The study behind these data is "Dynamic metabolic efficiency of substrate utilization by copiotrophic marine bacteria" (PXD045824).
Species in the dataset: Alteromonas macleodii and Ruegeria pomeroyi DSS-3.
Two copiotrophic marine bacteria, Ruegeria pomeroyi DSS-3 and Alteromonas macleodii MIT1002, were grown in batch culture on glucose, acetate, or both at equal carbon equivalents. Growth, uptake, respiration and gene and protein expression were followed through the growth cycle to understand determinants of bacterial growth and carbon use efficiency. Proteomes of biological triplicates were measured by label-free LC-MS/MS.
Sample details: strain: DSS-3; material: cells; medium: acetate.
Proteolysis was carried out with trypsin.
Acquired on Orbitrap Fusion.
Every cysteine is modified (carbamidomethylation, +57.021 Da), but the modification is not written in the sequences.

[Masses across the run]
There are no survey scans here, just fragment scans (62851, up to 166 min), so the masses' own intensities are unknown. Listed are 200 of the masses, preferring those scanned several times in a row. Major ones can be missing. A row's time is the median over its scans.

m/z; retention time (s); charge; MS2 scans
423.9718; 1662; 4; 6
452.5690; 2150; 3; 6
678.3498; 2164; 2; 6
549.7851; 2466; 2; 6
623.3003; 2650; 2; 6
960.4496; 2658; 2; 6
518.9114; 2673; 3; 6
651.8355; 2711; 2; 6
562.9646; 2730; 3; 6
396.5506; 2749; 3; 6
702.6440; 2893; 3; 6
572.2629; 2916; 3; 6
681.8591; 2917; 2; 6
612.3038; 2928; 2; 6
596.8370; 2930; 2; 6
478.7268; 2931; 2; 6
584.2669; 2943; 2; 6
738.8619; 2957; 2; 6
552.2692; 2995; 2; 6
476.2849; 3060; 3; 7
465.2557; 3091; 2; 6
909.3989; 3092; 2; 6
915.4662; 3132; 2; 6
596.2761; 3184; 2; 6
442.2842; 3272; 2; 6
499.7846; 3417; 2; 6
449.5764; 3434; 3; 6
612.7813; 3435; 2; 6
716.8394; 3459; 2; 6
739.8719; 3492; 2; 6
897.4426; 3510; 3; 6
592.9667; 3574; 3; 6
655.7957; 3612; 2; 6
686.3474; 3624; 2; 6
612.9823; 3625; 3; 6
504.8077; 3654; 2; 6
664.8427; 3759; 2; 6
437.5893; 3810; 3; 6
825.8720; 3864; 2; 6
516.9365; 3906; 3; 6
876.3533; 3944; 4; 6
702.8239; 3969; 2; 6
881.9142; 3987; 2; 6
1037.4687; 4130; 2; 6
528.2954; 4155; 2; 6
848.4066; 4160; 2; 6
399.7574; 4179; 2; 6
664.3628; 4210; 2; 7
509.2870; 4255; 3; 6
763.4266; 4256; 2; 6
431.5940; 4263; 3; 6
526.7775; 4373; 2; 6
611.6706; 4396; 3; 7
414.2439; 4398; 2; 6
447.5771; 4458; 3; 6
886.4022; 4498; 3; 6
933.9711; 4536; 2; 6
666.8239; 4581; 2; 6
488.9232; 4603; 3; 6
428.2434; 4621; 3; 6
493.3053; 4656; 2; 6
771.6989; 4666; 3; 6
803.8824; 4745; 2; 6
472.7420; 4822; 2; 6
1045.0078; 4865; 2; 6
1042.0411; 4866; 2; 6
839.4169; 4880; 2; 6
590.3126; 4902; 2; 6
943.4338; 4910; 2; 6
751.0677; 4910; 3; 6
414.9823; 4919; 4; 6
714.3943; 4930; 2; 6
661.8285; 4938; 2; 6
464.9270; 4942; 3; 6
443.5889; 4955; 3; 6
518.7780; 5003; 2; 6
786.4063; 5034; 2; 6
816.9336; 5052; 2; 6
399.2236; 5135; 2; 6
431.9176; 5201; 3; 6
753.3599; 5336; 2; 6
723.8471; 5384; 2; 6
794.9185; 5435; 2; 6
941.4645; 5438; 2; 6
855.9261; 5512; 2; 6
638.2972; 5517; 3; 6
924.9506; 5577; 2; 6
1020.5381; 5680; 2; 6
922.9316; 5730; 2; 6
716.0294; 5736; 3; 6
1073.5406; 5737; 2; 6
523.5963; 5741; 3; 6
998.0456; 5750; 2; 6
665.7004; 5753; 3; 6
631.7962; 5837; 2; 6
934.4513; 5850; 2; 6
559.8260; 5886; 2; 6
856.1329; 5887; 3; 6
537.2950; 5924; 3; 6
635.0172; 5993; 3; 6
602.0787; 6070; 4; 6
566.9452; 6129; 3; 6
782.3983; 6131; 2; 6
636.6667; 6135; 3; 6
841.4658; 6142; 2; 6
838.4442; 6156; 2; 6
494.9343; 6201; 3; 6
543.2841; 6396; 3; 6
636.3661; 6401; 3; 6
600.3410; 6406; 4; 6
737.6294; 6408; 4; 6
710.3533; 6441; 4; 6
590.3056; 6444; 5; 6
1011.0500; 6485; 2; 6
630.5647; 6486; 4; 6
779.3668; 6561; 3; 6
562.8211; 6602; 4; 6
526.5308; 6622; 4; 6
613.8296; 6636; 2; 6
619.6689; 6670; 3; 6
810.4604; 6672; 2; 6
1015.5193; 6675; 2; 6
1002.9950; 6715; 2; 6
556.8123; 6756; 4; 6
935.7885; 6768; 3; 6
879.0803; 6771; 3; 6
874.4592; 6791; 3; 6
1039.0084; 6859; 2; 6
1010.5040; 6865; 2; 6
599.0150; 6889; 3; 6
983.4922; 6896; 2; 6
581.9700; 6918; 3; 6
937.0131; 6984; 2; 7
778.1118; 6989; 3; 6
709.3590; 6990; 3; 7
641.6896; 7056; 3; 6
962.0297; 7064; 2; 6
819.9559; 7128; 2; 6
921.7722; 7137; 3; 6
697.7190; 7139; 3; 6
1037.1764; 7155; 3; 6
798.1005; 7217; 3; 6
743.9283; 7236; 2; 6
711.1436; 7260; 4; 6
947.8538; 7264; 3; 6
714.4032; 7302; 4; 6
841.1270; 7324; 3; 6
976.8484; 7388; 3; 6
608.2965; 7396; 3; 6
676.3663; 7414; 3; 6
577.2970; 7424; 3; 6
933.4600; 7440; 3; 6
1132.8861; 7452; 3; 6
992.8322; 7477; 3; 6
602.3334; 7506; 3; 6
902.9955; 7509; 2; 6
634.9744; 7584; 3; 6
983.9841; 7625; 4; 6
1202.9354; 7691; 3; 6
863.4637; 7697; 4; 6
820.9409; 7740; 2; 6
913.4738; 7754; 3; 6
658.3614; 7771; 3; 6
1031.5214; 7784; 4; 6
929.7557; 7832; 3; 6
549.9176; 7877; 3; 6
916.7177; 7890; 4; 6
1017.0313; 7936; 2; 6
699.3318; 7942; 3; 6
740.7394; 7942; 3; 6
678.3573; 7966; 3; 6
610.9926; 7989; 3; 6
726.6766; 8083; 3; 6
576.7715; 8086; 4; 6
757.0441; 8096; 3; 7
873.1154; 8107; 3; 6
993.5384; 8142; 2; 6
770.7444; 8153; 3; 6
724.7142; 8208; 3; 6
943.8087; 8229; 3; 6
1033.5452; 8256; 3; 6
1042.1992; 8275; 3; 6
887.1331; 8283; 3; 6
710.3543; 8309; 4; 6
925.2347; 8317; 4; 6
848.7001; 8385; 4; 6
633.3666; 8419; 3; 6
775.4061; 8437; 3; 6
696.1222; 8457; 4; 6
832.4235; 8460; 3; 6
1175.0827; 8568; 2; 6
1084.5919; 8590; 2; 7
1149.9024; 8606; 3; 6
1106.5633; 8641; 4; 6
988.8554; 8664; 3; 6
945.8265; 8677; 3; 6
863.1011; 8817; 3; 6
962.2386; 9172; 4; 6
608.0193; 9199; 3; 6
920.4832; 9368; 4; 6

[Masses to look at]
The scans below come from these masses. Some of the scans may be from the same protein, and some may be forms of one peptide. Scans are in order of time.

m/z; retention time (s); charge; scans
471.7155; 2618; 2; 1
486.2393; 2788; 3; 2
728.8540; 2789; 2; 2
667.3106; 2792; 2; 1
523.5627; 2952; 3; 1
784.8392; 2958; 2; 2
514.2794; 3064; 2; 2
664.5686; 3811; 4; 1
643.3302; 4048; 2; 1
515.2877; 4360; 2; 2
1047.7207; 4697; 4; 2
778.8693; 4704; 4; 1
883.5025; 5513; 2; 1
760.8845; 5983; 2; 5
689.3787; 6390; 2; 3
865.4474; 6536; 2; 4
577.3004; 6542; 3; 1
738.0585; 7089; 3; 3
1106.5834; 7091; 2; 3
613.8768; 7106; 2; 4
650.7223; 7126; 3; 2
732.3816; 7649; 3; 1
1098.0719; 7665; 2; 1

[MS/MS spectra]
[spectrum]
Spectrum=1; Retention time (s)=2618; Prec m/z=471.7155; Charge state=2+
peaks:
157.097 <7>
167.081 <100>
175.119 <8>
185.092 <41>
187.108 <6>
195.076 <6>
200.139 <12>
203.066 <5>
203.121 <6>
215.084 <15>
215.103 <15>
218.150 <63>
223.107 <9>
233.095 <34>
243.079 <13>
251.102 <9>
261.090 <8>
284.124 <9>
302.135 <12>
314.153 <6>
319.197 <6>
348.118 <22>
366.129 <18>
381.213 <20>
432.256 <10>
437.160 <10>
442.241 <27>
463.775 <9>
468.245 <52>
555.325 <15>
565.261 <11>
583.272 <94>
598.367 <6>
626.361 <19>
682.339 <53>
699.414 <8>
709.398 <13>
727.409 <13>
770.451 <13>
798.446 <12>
Best hit: EMVDSYAK (0.99)
From: OmpA domain protein (SPO3631, Q5LMD3)
Marked peaks:
187.11  int(VD-CO)
200.14  y2-H2O
203.07  int(DS)
215.10  int(VD)
218.15  y2
223.11  int(SY-CO)
233.10  a2
243.08  b2-H2O
251.10  int(SY)
261.09  b2
284.12  int(VDS-H2O)
302.14  int(VDS)
348.12  int(DSY-H2O)
366.13  int(DSY)
381.21  y3
468.25  y4
565.26  y5-H2O
583.27  y5
682.34  y6

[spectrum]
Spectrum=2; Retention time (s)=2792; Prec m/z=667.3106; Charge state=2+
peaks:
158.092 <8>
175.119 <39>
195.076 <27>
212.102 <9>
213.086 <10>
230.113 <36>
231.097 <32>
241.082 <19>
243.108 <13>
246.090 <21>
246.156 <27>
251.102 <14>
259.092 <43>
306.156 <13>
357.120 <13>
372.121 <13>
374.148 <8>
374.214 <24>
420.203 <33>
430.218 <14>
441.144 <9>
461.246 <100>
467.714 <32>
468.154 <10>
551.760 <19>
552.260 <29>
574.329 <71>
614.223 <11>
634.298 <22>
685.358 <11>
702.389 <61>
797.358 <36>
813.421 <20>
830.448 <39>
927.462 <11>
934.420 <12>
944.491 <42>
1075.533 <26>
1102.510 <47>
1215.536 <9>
Best hit: EEMNQQLSQAR (0.99)
From: OmpA domain protein (SPO3631, Q5LMD3)
Marked peaks:
158.09  y1-NH3
175.12  y1
231.10  a2
241.08  b2-H2O
243.11  int(NQ)
246.09  int(MN)
246.16  y2
259.09  b2
372.12  b3-H2O
374.15  int(MNQ)
374.21  y3
461.25  y4
574.33  y5
614.22  b5-H2O
685.36  y6-NH3
702.39  y6
813.42  y7-NH3
830.45  y7
927.46  y8-NH3
944.49  y8
1075.53  y9
Apparently also in the isolation window: TQPAHYVDMNR, 2+, precursor 666.31. Ions: b2 230.11, y3 420.20, y5 634.30, y6 797.36, y7 934.42, y9 1102.51

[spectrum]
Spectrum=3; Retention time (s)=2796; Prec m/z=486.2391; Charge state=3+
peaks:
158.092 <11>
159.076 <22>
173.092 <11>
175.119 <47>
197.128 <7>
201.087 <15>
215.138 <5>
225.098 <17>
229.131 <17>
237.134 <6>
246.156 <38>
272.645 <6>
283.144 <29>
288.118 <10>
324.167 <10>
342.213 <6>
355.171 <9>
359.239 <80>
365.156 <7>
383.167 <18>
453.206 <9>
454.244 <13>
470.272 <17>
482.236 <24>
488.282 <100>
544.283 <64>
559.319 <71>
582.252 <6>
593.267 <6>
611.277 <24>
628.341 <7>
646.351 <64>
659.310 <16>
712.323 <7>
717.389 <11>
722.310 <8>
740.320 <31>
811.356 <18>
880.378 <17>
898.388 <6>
Best hit: GTSHVEEASAEIAR (0.99)
From: OmpA domain protein (SPO3631, Q5LMD3)
Marked peaks:
158.09  y1-NH3
159.08  b2
173.09  int(EA-CO)
175.12  y1
201.09  int(EA)
225.10  int(SH)
229.13  y2-NH3
237.13  int(HV)
246.16  y2
288.12  int(EAS)
324.17  int(SHV)
342.21  y3-NH3
355.17  a4
359.24  y3
365.16  b4-H2O
383.17  b4
453.21  int(SHVE)
454.24  a5
470.27  y4-H2O
482.24  b5
488.28  y4
559.32  y5
593.27  b6-H2O
611.28  b6
628.34  y6-H2O
646.35  y6
712.32  a7
717.39  y7
722.31  b7-H2O
740.32  b7
811.36  b8
880.38  b9-H2O
898.39  b9

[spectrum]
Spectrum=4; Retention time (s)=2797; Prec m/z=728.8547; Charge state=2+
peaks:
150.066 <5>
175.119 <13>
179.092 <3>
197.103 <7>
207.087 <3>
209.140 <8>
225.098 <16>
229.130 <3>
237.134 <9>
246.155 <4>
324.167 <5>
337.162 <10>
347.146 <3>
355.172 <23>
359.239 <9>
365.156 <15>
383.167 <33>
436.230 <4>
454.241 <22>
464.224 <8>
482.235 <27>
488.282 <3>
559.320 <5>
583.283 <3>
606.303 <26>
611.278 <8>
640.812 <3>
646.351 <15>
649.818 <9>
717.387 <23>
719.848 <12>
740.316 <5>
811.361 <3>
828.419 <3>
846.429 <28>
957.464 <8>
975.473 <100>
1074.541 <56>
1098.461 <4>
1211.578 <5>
Same neutral mass as scan 3, in a different charge state and at about the same time. Shared peaks include that scan's b8, y1, y2, y3, y4, y5, y6 and y7.
Best hit: GTSHVEEASAEIAR (0.99)
From: OmpA domain protein (SPO3631, Q5LMD3)
Marked peaks:
175.12  y1
197.10  int(SH-CO)
207.09  int(SH-H2O)
209.14  int(HV-CO)
225.10  int(SH)
229.13  y2-NH3
237.13  int(HV)
246.16  y2
324.17  int(SHV)
355.17  a4
359.24  y3
365.16  b4-H2O
383.17  b4
454.24  a5
464.22  b5-H2O
482.24  b5
488.28  y4
559.32  y5
583.28  a6
606.30  y11²⁺
611.28  b6
640.81  y12-H2O²⁺
646.35  y6
649.82  y12²⁺
717.39  y7
719.85  parent-H2O²⁺
740.32  b7
811.36  b8
828.42  y8-H2O
846.43  y8
957.46  y9-H2O
975.47  y9
1074.54  y10
1098.46  b11

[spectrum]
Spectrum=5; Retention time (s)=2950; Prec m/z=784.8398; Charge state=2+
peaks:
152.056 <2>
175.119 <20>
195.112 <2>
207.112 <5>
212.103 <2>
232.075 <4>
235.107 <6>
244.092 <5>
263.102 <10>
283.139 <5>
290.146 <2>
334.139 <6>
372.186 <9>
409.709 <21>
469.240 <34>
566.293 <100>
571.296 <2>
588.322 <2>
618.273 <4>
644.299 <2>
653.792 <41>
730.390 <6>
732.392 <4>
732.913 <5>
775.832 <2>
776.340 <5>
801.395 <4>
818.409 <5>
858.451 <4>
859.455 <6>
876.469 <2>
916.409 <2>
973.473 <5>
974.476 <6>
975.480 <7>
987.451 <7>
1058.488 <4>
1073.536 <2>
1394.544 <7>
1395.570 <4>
Best hit: FDACAADTEAARDR (0.90)
From: OmpA domain protein (SPO3631, Q5LMD3)
Marked peaks:
175.12  y1
232.08  int(AC)
235.11  a2
263.10  b2
290.15  y2
334.14  b3
409.71  y7²⁺
571.30  y5-NH3
588.32  y5
618.27  y11²⁺
653.79  y12²⁺
775.83  parent-H2O²⁺
818.41  y7
916.41  y8-NH3
987.45  y9-NH3
1058.49  y10-NH3

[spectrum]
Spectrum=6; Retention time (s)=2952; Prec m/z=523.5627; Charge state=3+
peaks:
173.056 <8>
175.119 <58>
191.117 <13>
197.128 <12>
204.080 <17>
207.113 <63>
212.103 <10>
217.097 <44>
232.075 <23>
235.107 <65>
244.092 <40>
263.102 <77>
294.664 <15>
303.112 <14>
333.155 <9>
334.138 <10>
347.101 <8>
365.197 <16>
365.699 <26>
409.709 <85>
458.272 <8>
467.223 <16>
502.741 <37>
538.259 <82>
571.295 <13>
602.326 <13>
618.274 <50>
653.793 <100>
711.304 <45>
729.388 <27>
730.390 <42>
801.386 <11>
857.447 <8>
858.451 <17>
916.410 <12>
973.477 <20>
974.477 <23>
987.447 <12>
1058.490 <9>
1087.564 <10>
Same neutral mass as scan 5, in a different charge state and at about the same time. The peaks in common include scan 5's b2, b3, y1, y7²⁺, y11²⁺ and y12²⁺.
Best hit: FDACAADTEAARDR (0.99)
From: OmpA domain protein (SPO3631, Q5LMD3)
Marked peaks:
175.12  y1
204.08  int(AC-CO)
232.08  int(AC)
235.11  a2
263.10  b2
294.66  y5²⁺
303.11  int(ACA)
334.14  b3
347.10  int(DAC)
409.71  y7²⁺
467.22  y8²⁺
502.74  y9²⁺
538.26  y10²⁺
571.30  y5-NH3
618.27  y11²⁺
653.79  y12²⁺
711.30  y13²⁺
801.39  y7-NH3
916.41  y8-NH3
987.45  y9-NH3
1058.49  y10-NH3

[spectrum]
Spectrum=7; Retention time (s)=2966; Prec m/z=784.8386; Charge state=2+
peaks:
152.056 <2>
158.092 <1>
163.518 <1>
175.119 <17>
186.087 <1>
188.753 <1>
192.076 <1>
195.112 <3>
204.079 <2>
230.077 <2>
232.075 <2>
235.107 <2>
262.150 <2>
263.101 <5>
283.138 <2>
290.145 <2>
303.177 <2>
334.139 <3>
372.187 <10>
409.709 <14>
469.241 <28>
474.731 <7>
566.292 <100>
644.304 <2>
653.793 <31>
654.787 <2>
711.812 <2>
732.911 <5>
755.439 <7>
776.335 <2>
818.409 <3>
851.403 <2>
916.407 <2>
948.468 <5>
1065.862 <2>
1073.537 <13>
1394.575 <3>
Same precursor as scan 5 and at about the same time. Recurring here: scan 5's b2, b3, y1, y2, y7, y7²⁺ and y12²⁺.
Best hit: FDACAADTEAARDR (0.90)
From: OmpA domain protein (SPO3631, Q5LMD3)
Marked peaks:
158.09  y1-NH3
175.12  y1
235.11  a2
263.10  b2
290.15  y2
334.14  b3
409.71  y7²⁺
653.79  y12²⁺
818.41  y7
916.41  y8-NH3

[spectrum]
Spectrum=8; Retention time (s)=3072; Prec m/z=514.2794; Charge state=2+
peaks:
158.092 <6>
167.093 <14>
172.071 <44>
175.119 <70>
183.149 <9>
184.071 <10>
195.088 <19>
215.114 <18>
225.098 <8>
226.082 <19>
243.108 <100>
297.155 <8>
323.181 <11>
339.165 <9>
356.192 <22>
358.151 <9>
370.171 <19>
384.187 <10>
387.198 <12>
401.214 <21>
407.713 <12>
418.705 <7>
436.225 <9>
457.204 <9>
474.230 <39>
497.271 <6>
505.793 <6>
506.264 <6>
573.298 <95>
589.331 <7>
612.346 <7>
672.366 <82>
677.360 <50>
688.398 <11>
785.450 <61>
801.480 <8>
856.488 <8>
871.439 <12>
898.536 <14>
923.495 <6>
Best hit: NGALVVSPDR (0.99)
From: OmpA domain protein (SPO3631, Q5LMD3)
Marked peaks:
158.09  y1-NH3
172.07  b2
175.12  y1
215.11  a3
225.10  b3-H2O
226.08  b3-NH3
243.11  b3
339.17  b4-NH3
356.19  b4
370.17  y3-NH3
387.20  y3
457.20  y4-NH3
474.23  y4
573.30  y5
672.37  y6
785.45  y7
856.49  y8
Apparently also in the isolation window: KPLVAETLR, 2+, precursor 513.82. Ions: y5 589.33, y6 688.40, y7 801.48, y8 898.54

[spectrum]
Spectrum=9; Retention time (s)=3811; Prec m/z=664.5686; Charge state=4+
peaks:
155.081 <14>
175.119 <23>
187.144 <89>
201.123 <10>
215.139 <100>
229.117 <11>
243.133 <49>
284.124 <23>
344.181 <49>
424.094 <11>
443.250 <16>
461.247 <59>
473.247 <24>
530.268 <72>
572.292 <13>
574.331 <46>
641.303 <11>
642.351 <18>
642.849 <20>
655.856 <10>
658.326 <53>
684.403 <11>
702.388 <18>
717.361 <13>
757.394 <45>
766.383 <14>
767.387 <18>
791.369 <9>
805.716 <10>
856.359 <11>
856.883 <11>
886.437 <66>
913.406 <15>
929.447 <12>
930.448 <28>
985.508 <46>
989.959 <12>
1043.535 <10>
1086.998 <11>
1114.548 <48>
Compared with scan 2, the neutral mass is about 1321.64 Da heavier. Recurring here: scan 2's y1, y4, y5 and y6.
Best hit: LEIQGHTDSQGREEMNQQLSQAR (0.90)
From: OmpA domain protein (SPO3631, Q5LMD3)
Marked peaks:
175.12  y1
215.14  a2
243.13  b2
461.25  y4
574.33  y5
702.39  y6
913.41  b16²⁺
Apparently also in the isolation window: TLEVEVQGPGSGR, 2+, precursor 664.84. Ions: b3 344.18, b4 443.25, y5 473.25, y6 530.27, b5 572.29, y7 658.33, y8 757.39, y9 886.44, y10 985.51, y11 1114.55

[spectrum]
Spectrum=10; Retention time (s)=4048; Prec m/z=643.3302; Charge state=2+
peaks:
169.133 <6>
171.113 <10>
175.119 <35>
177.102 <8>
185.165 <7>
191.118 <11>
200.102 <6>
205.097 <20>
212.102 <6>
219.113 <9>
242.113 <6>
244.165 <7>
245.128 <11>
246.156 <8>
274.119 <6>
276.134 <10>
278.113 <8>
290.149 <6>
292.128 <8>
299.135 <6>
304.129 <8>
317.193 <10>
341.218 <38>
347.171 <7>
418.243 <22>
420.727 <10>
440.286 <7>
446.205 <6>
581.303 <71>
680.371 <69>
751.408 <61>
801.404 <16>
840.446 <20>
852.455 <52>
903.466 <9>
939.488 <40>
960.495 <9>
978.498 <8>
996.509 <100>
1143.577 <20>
Best hit: AAFGSTAVYTAAR (0.99)
From: OmpA domain protein (SPO3631, Q5LMD3)
Marked peaks:
171.11  int(AV)
175.12  y1
177.10  int(FG-CO)
191.12  int(AF-CO)
205.10  int(FG)
219.11  int(AF)
246.16  y2
274.12  int(FGS-H2O)
276.13  int(AFG)
290.15  b3
292.13  int(FGS)
317.19  y3
347.17  b4
418.24  y4
581.30  y5
680.37  y6
751.41  y7
852.46  y8
939.49  y9
978.50  y10-H2O
996.51  y10
1143.58  y11

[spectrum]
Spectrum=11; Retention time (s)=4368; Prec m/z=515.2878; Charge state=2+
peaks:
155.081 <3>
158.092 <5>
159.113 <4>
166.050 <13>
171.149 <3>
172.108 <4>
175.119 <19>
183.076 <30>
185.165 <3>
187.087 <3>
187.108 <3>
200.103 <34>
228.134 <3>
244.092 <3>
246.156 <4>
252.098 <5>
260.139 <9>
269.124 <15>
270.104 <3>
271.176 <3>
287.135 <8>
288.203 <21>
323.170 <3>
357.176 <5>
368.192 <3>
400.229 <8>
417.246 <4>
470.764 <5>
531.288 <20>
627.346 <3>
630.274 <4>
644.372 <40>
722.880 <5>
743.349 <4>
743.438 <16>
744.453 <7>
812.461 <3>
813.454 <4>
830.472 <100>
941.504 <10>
Best hit: AQSVLNELR (0.99)
From: OmpA domain protein (SPO3631, Q5LMD3)
Marked peaks:
158.09  y1-NH3
159.11  int(SV-CO)
172.11  a2
175.12  y1
183.08  b2-NH3
187.11  int(SV)
200.10  b2
228.13  int(LN)
244.09  int(NE)
269.12  b3-H2O
271.18  y2-NH3
287.14  b3
288.20  y2
357.18  int(LNE)
368.19  b4-H2O
417.25  y3
470.76  y8-H2O²⁺
531.29  y4
627.35  y5-NH3
644.37  y5
743.44  y6
812.46  y7-H2O
830.47  y7
941.50  y8-NH3

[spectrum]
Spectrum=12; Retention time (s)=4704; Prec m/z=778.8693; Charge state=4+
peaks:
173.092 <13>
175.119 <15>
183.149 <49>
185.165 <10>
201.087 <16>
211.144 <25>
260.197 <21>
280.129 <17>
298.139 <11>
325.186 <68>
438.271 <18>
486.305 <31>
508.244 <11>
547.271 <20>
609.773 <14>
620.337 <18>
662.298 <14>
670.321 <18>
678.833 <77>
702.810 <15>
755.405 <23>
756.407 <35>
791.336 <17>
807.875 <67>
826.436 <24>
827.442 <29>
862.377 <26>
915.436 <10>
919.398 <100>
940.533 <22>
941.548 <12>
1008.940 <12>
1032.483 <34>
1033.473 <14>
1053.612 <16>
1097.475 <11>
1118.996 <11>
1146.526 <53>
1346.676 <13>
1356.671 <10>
Best hit: VLTASYAAVGYGESQPIADNGTEDGREANR at M+1 (0.40); or VLTASYAAVGYGESQ(deam)PIADNGTEDGREANR (0.15)
From: OmpA domain protein (SPO3631, Q5LMD3), if the peptide is right
Marked peaks under the best match:
175.12  y1
185.17  a2
609.77  y11²⁺
702.81  y13²⁺
807.88  y15²⁺
915.44  y17²⁺

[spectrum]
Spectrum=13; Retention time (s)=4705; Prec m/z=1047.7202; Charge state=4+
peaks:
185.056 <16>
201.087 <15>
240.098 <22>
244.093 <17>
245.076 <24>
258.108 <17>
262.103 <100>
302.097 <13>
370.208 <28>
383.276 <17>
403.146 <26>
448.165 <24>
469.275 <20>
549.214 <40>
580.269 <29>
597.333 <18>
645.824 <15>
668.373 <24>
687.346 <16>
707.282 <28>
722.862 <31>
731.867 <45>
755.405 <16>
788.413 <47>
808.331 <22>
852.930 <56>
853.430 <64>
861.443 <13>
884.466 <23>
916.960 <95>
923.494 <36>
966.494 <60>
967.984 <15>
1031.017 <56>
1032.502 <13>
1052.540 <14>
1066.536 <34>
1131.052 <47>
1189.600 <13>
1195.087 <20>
Best hit: LIRPEQADEHTTALEQVEAEQSGDADTEQSTTGTTGEDQ (0.99)
From: OmpA domain protein (SPO3631, Q5LMD3)
Marked peaks:
201.09  int(EA)
240.10  int(EQ-H2O)
244.09  y2-H2O
245.08  y2-NH3
258.11  int(EQ)
262.10  y2
302.10  int(DAD)
383.28  b3
403.15  int(DADT)
448.17  y4
549.21  y5
645.82  b11²⁺
687.35  b12-H2O²⁺
707.28  y7
722.86  b13-H2O²⁺
731.87  b13²⁺
788.41  b14²⁺
808.33  y8
852.93  b15²⁺
853.43  b15²⁺ M+1
916.96  b16²⁺
923.49  b8
966.49  b17²⁺
1031.02  b18²⁺
1052.54  b9
1066.54  b19²⁺
1131.05  b20²⁺
1189.60  b10
1195.09  b21²⁺

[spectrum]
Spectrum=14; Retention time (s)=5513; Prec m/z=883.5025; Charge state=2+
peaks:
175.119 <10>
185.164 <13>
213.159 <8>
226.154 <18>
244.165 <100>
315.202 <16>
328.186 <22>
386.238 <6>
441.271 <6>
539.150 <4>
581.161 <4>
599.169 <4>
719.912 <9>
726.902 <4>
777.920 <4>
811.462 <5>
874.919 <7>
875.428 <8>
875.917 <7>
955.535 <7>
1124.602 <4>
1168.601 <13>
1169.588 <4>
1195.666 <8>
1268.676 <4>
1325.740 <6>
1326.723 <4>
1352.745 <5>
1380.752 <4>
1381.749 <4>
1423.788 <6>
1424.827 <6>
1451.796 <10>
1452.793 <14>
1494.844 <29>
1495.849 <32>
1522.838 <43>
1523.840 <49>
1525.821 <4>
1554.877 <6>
Best hit: VIDLMQVRPSAGLAAPK (0.90)
From: OmpA domain protein (SPO3631, Q5LMD3)
Marked peaks:
185.16  a2
213.16  b2
226.15  y2-H2O
244.17  y2
315.20  y3
328.19  b3
386.24  y4
441.27  b4
719.91  y14²⁺
811.46  y9
955.54  b8
1325.74  y13
1380.75  b13
1381.75  b13 M+1
1451.80  b14
1452.79  b14 M+1
1494.84  a15
1495.85  a15 M+1
1522.84  b15
1523.84  b15 M+1

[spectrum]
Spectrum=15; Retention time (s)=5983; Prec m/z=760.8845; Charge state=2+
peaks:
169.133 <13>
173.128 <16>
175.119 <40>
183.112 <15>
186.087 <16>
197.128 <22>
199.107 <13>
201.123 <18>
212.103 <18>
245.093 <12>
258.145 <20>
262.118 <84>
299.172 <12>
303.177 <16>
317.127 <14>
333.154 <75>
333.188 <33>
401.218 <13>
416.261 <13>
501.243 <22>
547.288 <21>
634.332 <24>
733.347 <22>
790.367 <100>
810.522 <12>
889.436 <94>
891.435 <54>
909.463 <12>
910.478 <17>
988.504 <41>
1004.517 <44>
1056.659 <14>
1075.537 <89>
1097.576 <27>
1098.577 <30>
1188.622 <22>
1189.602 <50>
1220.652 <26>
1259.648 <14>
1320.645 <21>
Best hit: FNALSVVGGEVDASR (0.99)
From: OmpA domain protein (SPO3631, Q5LMD3)
Marked peaks:
175.12  y1
186.09  int(NA)
245.09  b2-NH3
262.12  b2
299.17  int(NAL)
333.15  b3
333.19  y3
547.29  y5
733.35  y7
790.37  y8
889.44  y9
988.50  y10
1075.54  y11
1188.62  y12
Apparently also in the isolation window: VTMGQLEQSMIQR, 2+, precursor 760.88. Ions: b2 201.12, y2 303.18, y3 416.26, y5 634.33, y7 891.44, y8 1004.52, y10 1189.60, y11 1320.65

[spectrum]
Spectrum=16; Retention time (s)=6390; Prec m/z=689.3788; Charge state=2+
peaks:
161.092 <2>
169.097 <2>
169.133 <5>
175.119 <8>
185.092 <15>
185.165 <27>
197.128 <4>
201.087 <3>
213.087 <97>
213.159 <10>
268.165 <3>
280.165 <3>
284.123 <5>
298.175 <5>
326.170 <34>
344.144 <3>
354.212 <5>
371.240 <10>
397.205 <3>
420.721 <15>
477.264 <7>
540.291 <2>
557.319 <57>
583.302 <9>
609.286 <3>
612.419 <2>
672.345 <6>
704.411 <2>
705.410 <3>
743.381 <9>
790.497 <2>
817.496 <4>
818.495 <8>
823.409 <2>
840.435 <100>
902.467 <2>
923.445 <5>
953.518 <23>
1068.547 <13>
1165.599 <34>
Best hit: IVPDLPADWPVR (0.99)
From: OmpA domain protein (SPO3631, Q5LMD3)
Marked peaks:
169.10  int(PA)
169.13  int(VP-CO)
175.12  y1
185.09  int(PD-CO)
185.17  a2
197.13  int(VP)
213.09  int(PD)
213.16  b2
284.12  int(PAD)
326.17  int(PDL)
354.21  y3-NH3
371.24  y3
397.21  int(DLPA)
420.72  y7²⁺
477.26  y8²⁺
540.29  y4-NH3
557.32  y4
583.30  y10²⁺
609.29  int(PDLPAD)
672.35  y5
743.38  y6
823.41  y7-NH3
840.44  y7
953.52  y8
1068.55  y9
1165.60  y10

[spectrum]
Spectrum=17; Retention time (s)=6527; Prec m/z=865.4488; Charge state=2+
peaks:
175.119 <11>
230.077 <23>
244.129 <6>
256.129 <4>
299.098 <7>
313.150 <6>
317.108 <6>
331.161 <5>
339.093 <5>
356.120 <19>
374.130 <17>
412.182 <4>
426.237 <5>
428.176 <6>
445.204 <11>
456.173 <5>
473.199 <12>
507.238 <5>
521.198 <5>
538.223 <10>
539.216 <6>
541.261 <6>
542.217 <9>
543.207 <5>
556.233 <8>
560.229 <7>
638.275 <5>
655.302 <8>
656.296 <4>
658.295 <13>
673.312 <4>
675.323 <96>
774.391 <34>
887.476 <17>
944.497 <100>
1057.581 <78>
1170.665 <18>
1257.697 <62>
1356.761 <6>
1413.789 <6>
Best hit: NDSGVSIIGLVPASMNR (0.99)
From: OmpA domain protein (SPO3631, Q5LMD3)
Marked peaks:
175.12  y1
230.08  b2
244.13  int(SGV)
256.13  int(PAS)
299.10  b3-H2O
317.11  b3
331.16  int(SGVS)
356.12  b4-H2O
374.13  b4
445.20  a5
456.17  b5-NH3
473.20  b5
507.24  y4
542.22  b6-H2O
543.21  b6-NH3
560.23  b6
655.30  b7-H2O
658.30  y6-NH3
673.31  b7
675.32  y6
774.39  y7
887.48  y8
944.50  y9
1057.58  y10
1170.67  y11
1257.70  y12
1356.76  y13
1413.79  y14

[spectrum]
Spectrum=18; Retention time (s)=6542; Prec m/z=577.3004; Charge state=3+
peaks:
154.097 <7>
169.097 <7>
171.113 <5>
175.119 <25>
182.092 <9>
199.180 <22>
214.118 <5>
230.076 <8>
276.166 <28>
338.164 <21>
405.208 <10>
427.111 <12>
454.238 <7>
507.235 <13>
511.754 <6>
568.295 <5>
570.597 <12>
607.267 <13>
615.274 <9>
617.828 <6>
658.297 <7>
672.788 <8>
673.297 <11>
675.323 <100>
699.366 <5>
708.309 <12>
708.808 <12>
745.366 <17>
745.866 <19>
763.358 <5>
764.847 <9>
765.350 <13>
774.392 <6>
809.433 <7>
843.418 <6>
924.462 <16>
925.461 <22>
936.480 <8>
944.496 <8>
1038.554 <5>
Same neutral mass as scan 17, in a different charge state and at about the same time. Recurring here: that scan's b2, y1, y4, y6, y7 and y9.
Best hit: NDSGVSIIGLVPASMNR (0.90)
From: OmpA domain protein (SPO3631, Q5LMD3)
Marked peaks:
175.12  y1
230.08  b2
338.16  y6²⁺
507.24  y4
658.30  y6-NH3
675.32  y6
774.39  y7
843.42  b9
944.50  y9

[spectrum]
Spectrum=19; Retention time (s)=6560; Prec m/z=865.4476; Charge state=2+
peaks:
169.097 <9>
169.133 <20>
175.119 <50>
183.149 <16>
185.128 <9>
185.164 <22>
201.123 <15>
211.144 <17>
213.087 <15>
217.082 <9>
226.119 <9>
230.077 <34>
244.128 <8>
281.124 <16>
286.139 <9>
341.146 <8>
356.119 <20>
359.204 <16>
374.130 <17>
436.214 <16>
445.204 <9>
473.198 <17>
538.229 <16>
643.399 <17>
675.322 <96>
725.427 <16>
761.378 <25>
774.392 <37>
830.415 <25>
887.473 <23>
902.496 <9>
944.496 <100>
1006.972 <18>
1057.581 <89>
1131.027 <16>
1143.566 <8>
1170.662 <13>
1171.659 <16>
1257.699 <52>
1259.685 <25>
The same neutral mass as scan 18, in a different charge state and at about the same time. Recurring here: scan 18's b2, y1, y6, y7 and y9.
Best hit: NDSGVSIIGLVPASMNR (0.99)
From: OmpA domain protein (SPO3631, Q5LMD3)
Marked peaks:
169.10  int(PA)
175.12  y1
201.12  int(SI)
226.12  int(SGV-H2O)
230.08  b2
244.13  int(SGV)
356.12  b4-H2O
374.13  b4
445.20  a5
473.20  b5
675.32  y6
774.39  y7
887.47  y8
944.50  y9
1057.58  y10
1170.66  y11
1171.66  y11 M+1
1257.70  y12

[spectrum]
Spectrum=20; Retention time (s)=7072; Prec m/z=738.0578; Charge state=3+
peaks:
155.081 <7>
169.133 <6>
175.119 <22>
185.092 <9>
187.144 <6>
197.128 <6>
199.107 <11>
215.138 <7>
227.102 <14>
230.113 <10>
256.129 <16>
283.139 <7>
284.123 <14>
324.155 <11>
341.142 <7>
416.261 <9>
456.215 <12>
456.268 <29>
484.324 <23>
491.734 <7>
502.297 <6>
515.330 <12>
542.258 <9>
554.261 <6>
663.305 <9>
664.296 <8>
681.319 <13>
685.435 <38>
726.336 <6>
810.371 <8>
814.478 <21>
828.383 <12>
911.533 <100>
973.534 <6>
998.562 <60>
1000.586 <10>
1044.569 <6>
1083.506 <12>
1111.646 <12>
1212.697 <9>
Best hit: QTAGPPEFTATLSPEGLVQLR (0.99)
From: OmpA domain protein (SPO3631, Q5LMD3)
Marked peaks:
155.08  int(GP)
175.12  y1
185.09  int(SP)
187.14  int(TL-CO)
197.13  int(TL-H2O)
199.11  int(PE-CO)
215.14  int(TL)
227.10  int(PE)
230.11  b2
283.14  b3-H2O
284.12  b3-NH3
324.16  int(PPE)
341.14  b4-NH3
416.26  y3
456.27  y8²⁺
515.33  y4
663.31  b7-H2O
664.30  b7-NH3
681.32  b7
685.44  y6
810.37  b8-H2O
814.48  y7
828.38  b8
911.53  y8
998.56  y9
1083.51  b11-H2O
1111.65  y10
1212.70  y11

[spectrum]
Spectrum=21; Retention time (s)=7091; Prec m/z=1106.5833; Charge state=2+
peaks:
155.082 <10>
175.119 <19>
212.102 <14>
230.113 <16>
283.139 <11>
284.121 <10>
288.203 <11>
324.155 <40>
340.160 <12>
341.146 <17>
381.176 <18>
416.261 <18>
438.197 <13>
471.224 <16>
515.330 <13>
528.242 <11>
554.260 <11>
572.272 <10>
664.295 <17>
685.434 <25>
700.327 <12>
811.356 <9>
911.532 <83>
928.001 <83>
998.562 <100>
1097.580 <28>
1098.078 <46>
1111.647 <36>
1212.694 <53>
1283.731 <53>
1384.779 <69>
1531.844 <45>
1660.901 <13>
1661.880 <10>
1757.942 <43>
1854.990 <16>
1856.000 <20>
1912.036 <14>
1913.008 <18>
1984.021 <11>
Same neutral mass as scan 20, at another charge and at about the same time. The peaks in common include scan 20's y1, y3, y4, y6, y8, y9, y10 and y11.
Best hit: QTAGPPEFTATLSPEGLVQLR (0.99)
From: OmpA domain protein (SPO3631, Q5LMD3)
Marked peaks:
155.08  int(GP)
175.12  y1
212.10  b2-H2O
230.11  b2
283.14  b3-H2O
284.12  b3-NH3
288.20  y2
324.16  int(PPE)
340.16  b4-H2O
341.15  b4-NH3
381.18  int(GPPE)
416.26  y3
438.20  b5-NH3
471.22  int(PPEF)
515.33  y4
572.27  int(PPEFT)
664.30  b7-NH3
685.43  y6
811.36  b8-NH3
911.53  y8
928.00  y17²⁺
998.56  y9
1097.58  parent-H2O²⁺
1098.08  parent-NH3²⁺
1111.65  y10
1212.69  y11
1283.73  y12
1384.78  y13
1531.84  y14
1660.90  y15
1757.94  y16
1854.99  y17
1856.00  y17 M+1

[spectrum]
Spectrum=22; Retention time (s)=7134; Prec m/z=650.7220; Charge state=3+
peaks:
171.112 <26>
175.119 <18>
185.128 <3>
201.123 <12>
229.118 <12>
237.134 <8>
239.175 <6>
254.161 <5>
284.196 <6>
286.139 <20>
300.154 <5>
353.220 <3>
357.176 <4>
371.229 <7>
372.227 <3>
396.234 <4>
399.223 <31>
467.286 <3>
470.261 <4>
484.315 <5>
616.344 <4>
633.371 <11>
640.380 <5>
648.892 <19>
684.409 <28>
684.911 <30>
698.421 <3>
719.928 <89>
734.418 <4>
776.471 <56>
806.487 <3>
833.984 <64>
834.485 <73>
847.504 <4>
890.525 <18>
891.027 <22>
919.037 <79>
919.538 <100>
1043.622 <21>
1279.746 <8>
Best hit: IGLDIAAPRPVLTPFTLR (0.99)
From: OmpA domain protein (SPO3631, Q5LMD3)
Marked peaks:
171.11  b2
175.12  y1
185.13  int(IA)
201.12  int(LD-CO)
229.12  int(LD)
254.16  int(PR)
284.20  b3
286.14  int(GLD)
300.15  int(DIA)
353.22  int(IAAP)
371.23  a4
372.23  y3-NH3
396.23  int(AAPR)
399.22  b4
616.34  y5-NH3
633.37  y5
640.38  y11-NH3²⁺
648.89  y11²⁺
684.41  y12²⁺
684.91  y12²⁺ M+1
719.93  y13²⁺
734.42  y6
776.47  y14²⁺
833.98  y15²⁺
834.49  y15²⁺ M+1
847.50  y7
890.53  y16²⁺
891.03  y16²⁺ M+1
919.04  y17²⁺
919.54  y17²⁺ M+1
1043.62  y9
1279.75  y11-NH3

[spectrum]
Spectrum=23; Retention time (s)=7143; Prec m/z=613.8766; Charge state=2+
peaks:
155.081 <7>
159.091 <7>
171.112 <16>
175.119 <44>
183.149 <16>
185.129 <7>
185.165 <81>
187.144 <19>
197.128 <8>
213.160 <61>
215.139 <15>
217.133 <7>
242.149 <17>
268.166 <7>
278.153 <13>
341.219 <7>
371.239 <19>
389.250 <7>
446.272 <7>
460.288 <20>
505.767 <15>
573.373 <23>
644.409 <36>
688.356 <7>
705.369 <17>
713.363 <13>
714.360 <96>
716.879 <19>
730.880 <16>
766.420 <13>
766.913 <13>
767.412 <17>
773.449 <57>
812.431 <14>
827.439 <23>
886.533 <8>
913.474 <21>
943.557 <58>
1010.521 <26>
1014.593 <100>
Best hit: VLAGLEALATLR (0.99)
From: OmpA domain protein (SPO3631, Q5LMD3)
Marked peaks:
171.11  int(GL)
175.12  y1
185.13  int(LA)
185.17  a2
187.14  int(TL-CO)
197.13  int(TL-H2O)
213.16  b2
215.14  int(TL)
242.15  int(LAG)
341.22  b4
371.24  y3-H2O
389.25  y3
460.29  y4
573.37  y5
644.41  y6
773.45  y7
886.53  y8
943.56  y9
1014.59  y10

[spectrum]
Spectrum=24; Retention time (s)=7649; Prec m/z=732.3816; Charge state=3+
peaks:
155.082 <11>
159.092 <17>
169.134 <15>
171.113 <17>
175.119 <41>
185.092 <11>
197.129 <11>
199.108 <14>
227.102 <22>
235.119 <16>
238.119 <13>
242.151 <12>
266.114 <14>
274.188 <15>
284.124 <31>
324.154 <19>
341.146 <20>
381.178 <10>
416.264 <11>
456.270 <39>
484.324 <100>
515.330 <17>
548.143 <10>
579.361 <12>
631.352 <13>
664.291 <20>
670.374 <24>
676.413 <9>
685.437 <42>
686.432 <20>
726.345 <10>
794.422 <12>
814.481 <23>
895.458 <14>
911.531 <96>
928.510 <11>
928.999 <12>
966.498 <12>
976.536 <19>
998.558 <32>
Compared with scan 20, the neutral mass is about 17.03 Da lighter. Shared peaks include scan 20's y1, y3, y4, y6, y7, y8, y8²⁺ and y9. Moved by the same mass: that scan's b7 to 664.29.
Best hit: (pyro)-QTAGPPEFTATLSPEGLVQLR (0.99)
From: OmpA domain protein (SPO3631, Q5LMD3)
Marked peaks:
155.08  int(GP)
171.11  int(GL)
175.12  y1
185.09  a2
199.11  int(PE-CO)
227.10  int(PE)
242.15  int(QL)
266.11  b3-H2O
284.12  b3
324.15  int(PPE)
341.15  b4
381.18  int(GPPE)
416.26  y3
456.27  y8²⁺
515.33  y4
664.29  b7
685.44  y6
814.48  y7
911.53  y8
998.56  y9

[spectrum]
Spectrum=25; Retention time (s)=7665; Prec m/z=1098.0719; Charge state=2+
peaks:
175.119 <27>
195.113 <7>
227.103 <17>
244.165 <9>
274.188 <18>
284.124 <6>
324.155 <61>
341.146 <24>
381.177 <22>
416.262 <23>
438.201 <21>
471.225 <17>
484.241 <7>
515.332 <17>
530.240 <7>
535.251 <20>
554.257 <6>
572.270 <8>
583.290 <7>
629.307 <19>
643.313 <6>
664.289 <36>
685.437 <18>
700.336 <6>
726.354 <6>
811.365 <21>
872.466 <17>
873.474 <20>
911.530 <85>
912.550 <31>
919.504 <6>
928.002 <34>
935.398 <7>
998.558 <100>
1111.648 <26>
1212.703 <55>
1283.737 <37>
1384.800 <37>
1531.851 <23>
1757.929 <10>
Same neutral mass as scan 24, in a different charge state and at about the same time. The peaks in common include that scan's b4, b7, y1, y3, y4, y6, y8 and y9.
Best hit: (pyro)-QTAGPPEFTATLSPEGLVQLR (0.99)
From: OmpA domain protein (SPO3631, Q5LMD3)
Marked peaks:
175.12  y1
195.11  int(PP)
227.10  int(PE)
284.12  b3
324.16  int(PPE)
341.15  b4
381.18  int(GPPE)
416.26  y3
438.20  b5
471.23  int(PPEF)
515.33  y4
535.25  b6
572.27  int(PPEFT)
643.31  int(PPEFTA)
664.29  b7
685.44  y6
811.37  b8
911.53  y8
928.00  y17²⁺
998.56  y9
1111.65  y10
1212.70  y11
1283.74  y12
1531.85  y14
1757.93  y16

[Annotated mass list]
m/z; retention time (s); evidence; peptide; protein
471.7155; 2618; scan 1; EMVDSYAK; OmpA domain protein (Q5LMD3)
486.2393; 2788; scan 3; GTSHVEEASAEIAR; OmpA domain protein (Q5LMD3)
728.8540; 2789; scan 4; GTSHVEEASAEIAR; OmpA domain protein (Q5LMD3)
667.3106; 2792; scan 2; EEMNQQLSQAR; OmpA domain protein (Q5LMD3)
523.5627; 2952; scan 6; FDACAADTEAARDR; OmpA domain protein (Q5LMD3)
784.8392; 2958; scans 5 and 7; FDACAADTEAARDR; OmpA domain protein (Q5LMD3)
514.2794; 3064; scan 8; NGALVVSPDR; OmpA domain protein (Q5LMD3)
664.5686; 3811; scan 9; LEIQGHTDSQGREEMNQQLSQAR; OmpA domain protein (Q5LMD3)
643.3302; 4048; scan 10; AAFGSTAVYTAAR; OmpA domain protein (Q5LMD3)
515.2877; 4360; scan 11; AQSVLNELR; OmpA domain protein (Q5LMD3)
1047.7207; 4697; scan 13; LIRPEQADEHTTALEQVEAEQSGDADTEQSTTGTTGEDQ; OmpA domain protein (Q5LMD3)
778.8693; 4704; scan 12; VLTASYAAVGYGESQPIADNGTEDGREANR at M+1 (only a guess); OmpA domain protein (Q5LMD3), if the peptide is right
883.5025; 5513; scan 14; VIDLMQVRPSAGLAAPK; OmpA domain protein (Q5LMD3)
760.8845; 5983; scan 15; FNALSVVGGEVDASR; OmpA domain protein (Q5LMD3)
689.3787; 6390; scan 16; IVPDLPADWPVR; OmpA domain protein (Q5LMD3)
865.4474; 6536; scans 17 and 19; NDSGVSIIGLVPASMNR; OmpA domain protein (Q5LMD3)
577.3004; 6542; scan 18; NDSGVSIIGLVPASMNR; OmpA domain protein (Q5LMD3)
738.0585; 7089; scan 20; QTAGPPEFTATLSPEGLVQLR; OmpA domain protein (Q5LMD3)
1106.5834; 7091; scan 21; QTAGPPEFTATLSPEGLVQLR; OmpA domain protein (Q5LMD3)
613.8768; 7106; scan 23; VLAGLEALATLR; OmpA domain protein (Q5LMD3)
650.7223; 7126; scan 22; IGLDIAAPRPVLTPFTLR; OmpA domain protein (Q5LMD3)
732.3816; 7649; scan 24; (pyro)-QTAGPPEFTATLSPEGLVQLR; OmpA domain protein (Q5LMD3)
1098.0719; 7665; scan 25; (pyro)-QTAGPPEFTATLSPEGLVQLR; OmpA domain protein (Q5LMD3)

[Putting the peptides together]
- Scans 1, 2, 3, 4, 5, 6, 7, 8, 9, 10, 11, 13, 14, 15, 16, 17, 18, 19, 20, 21, 22, 23, 24 and 25: 16 peptides of OmpA domain protein (SPO3631, Q5LMD3). These scans cover residues 73-104, 112-128, 214-231, 241-254, 348-368, 378-432, 437-450, 529-560 and 599-637 of its 637 residues. Scan 12 may belong here too.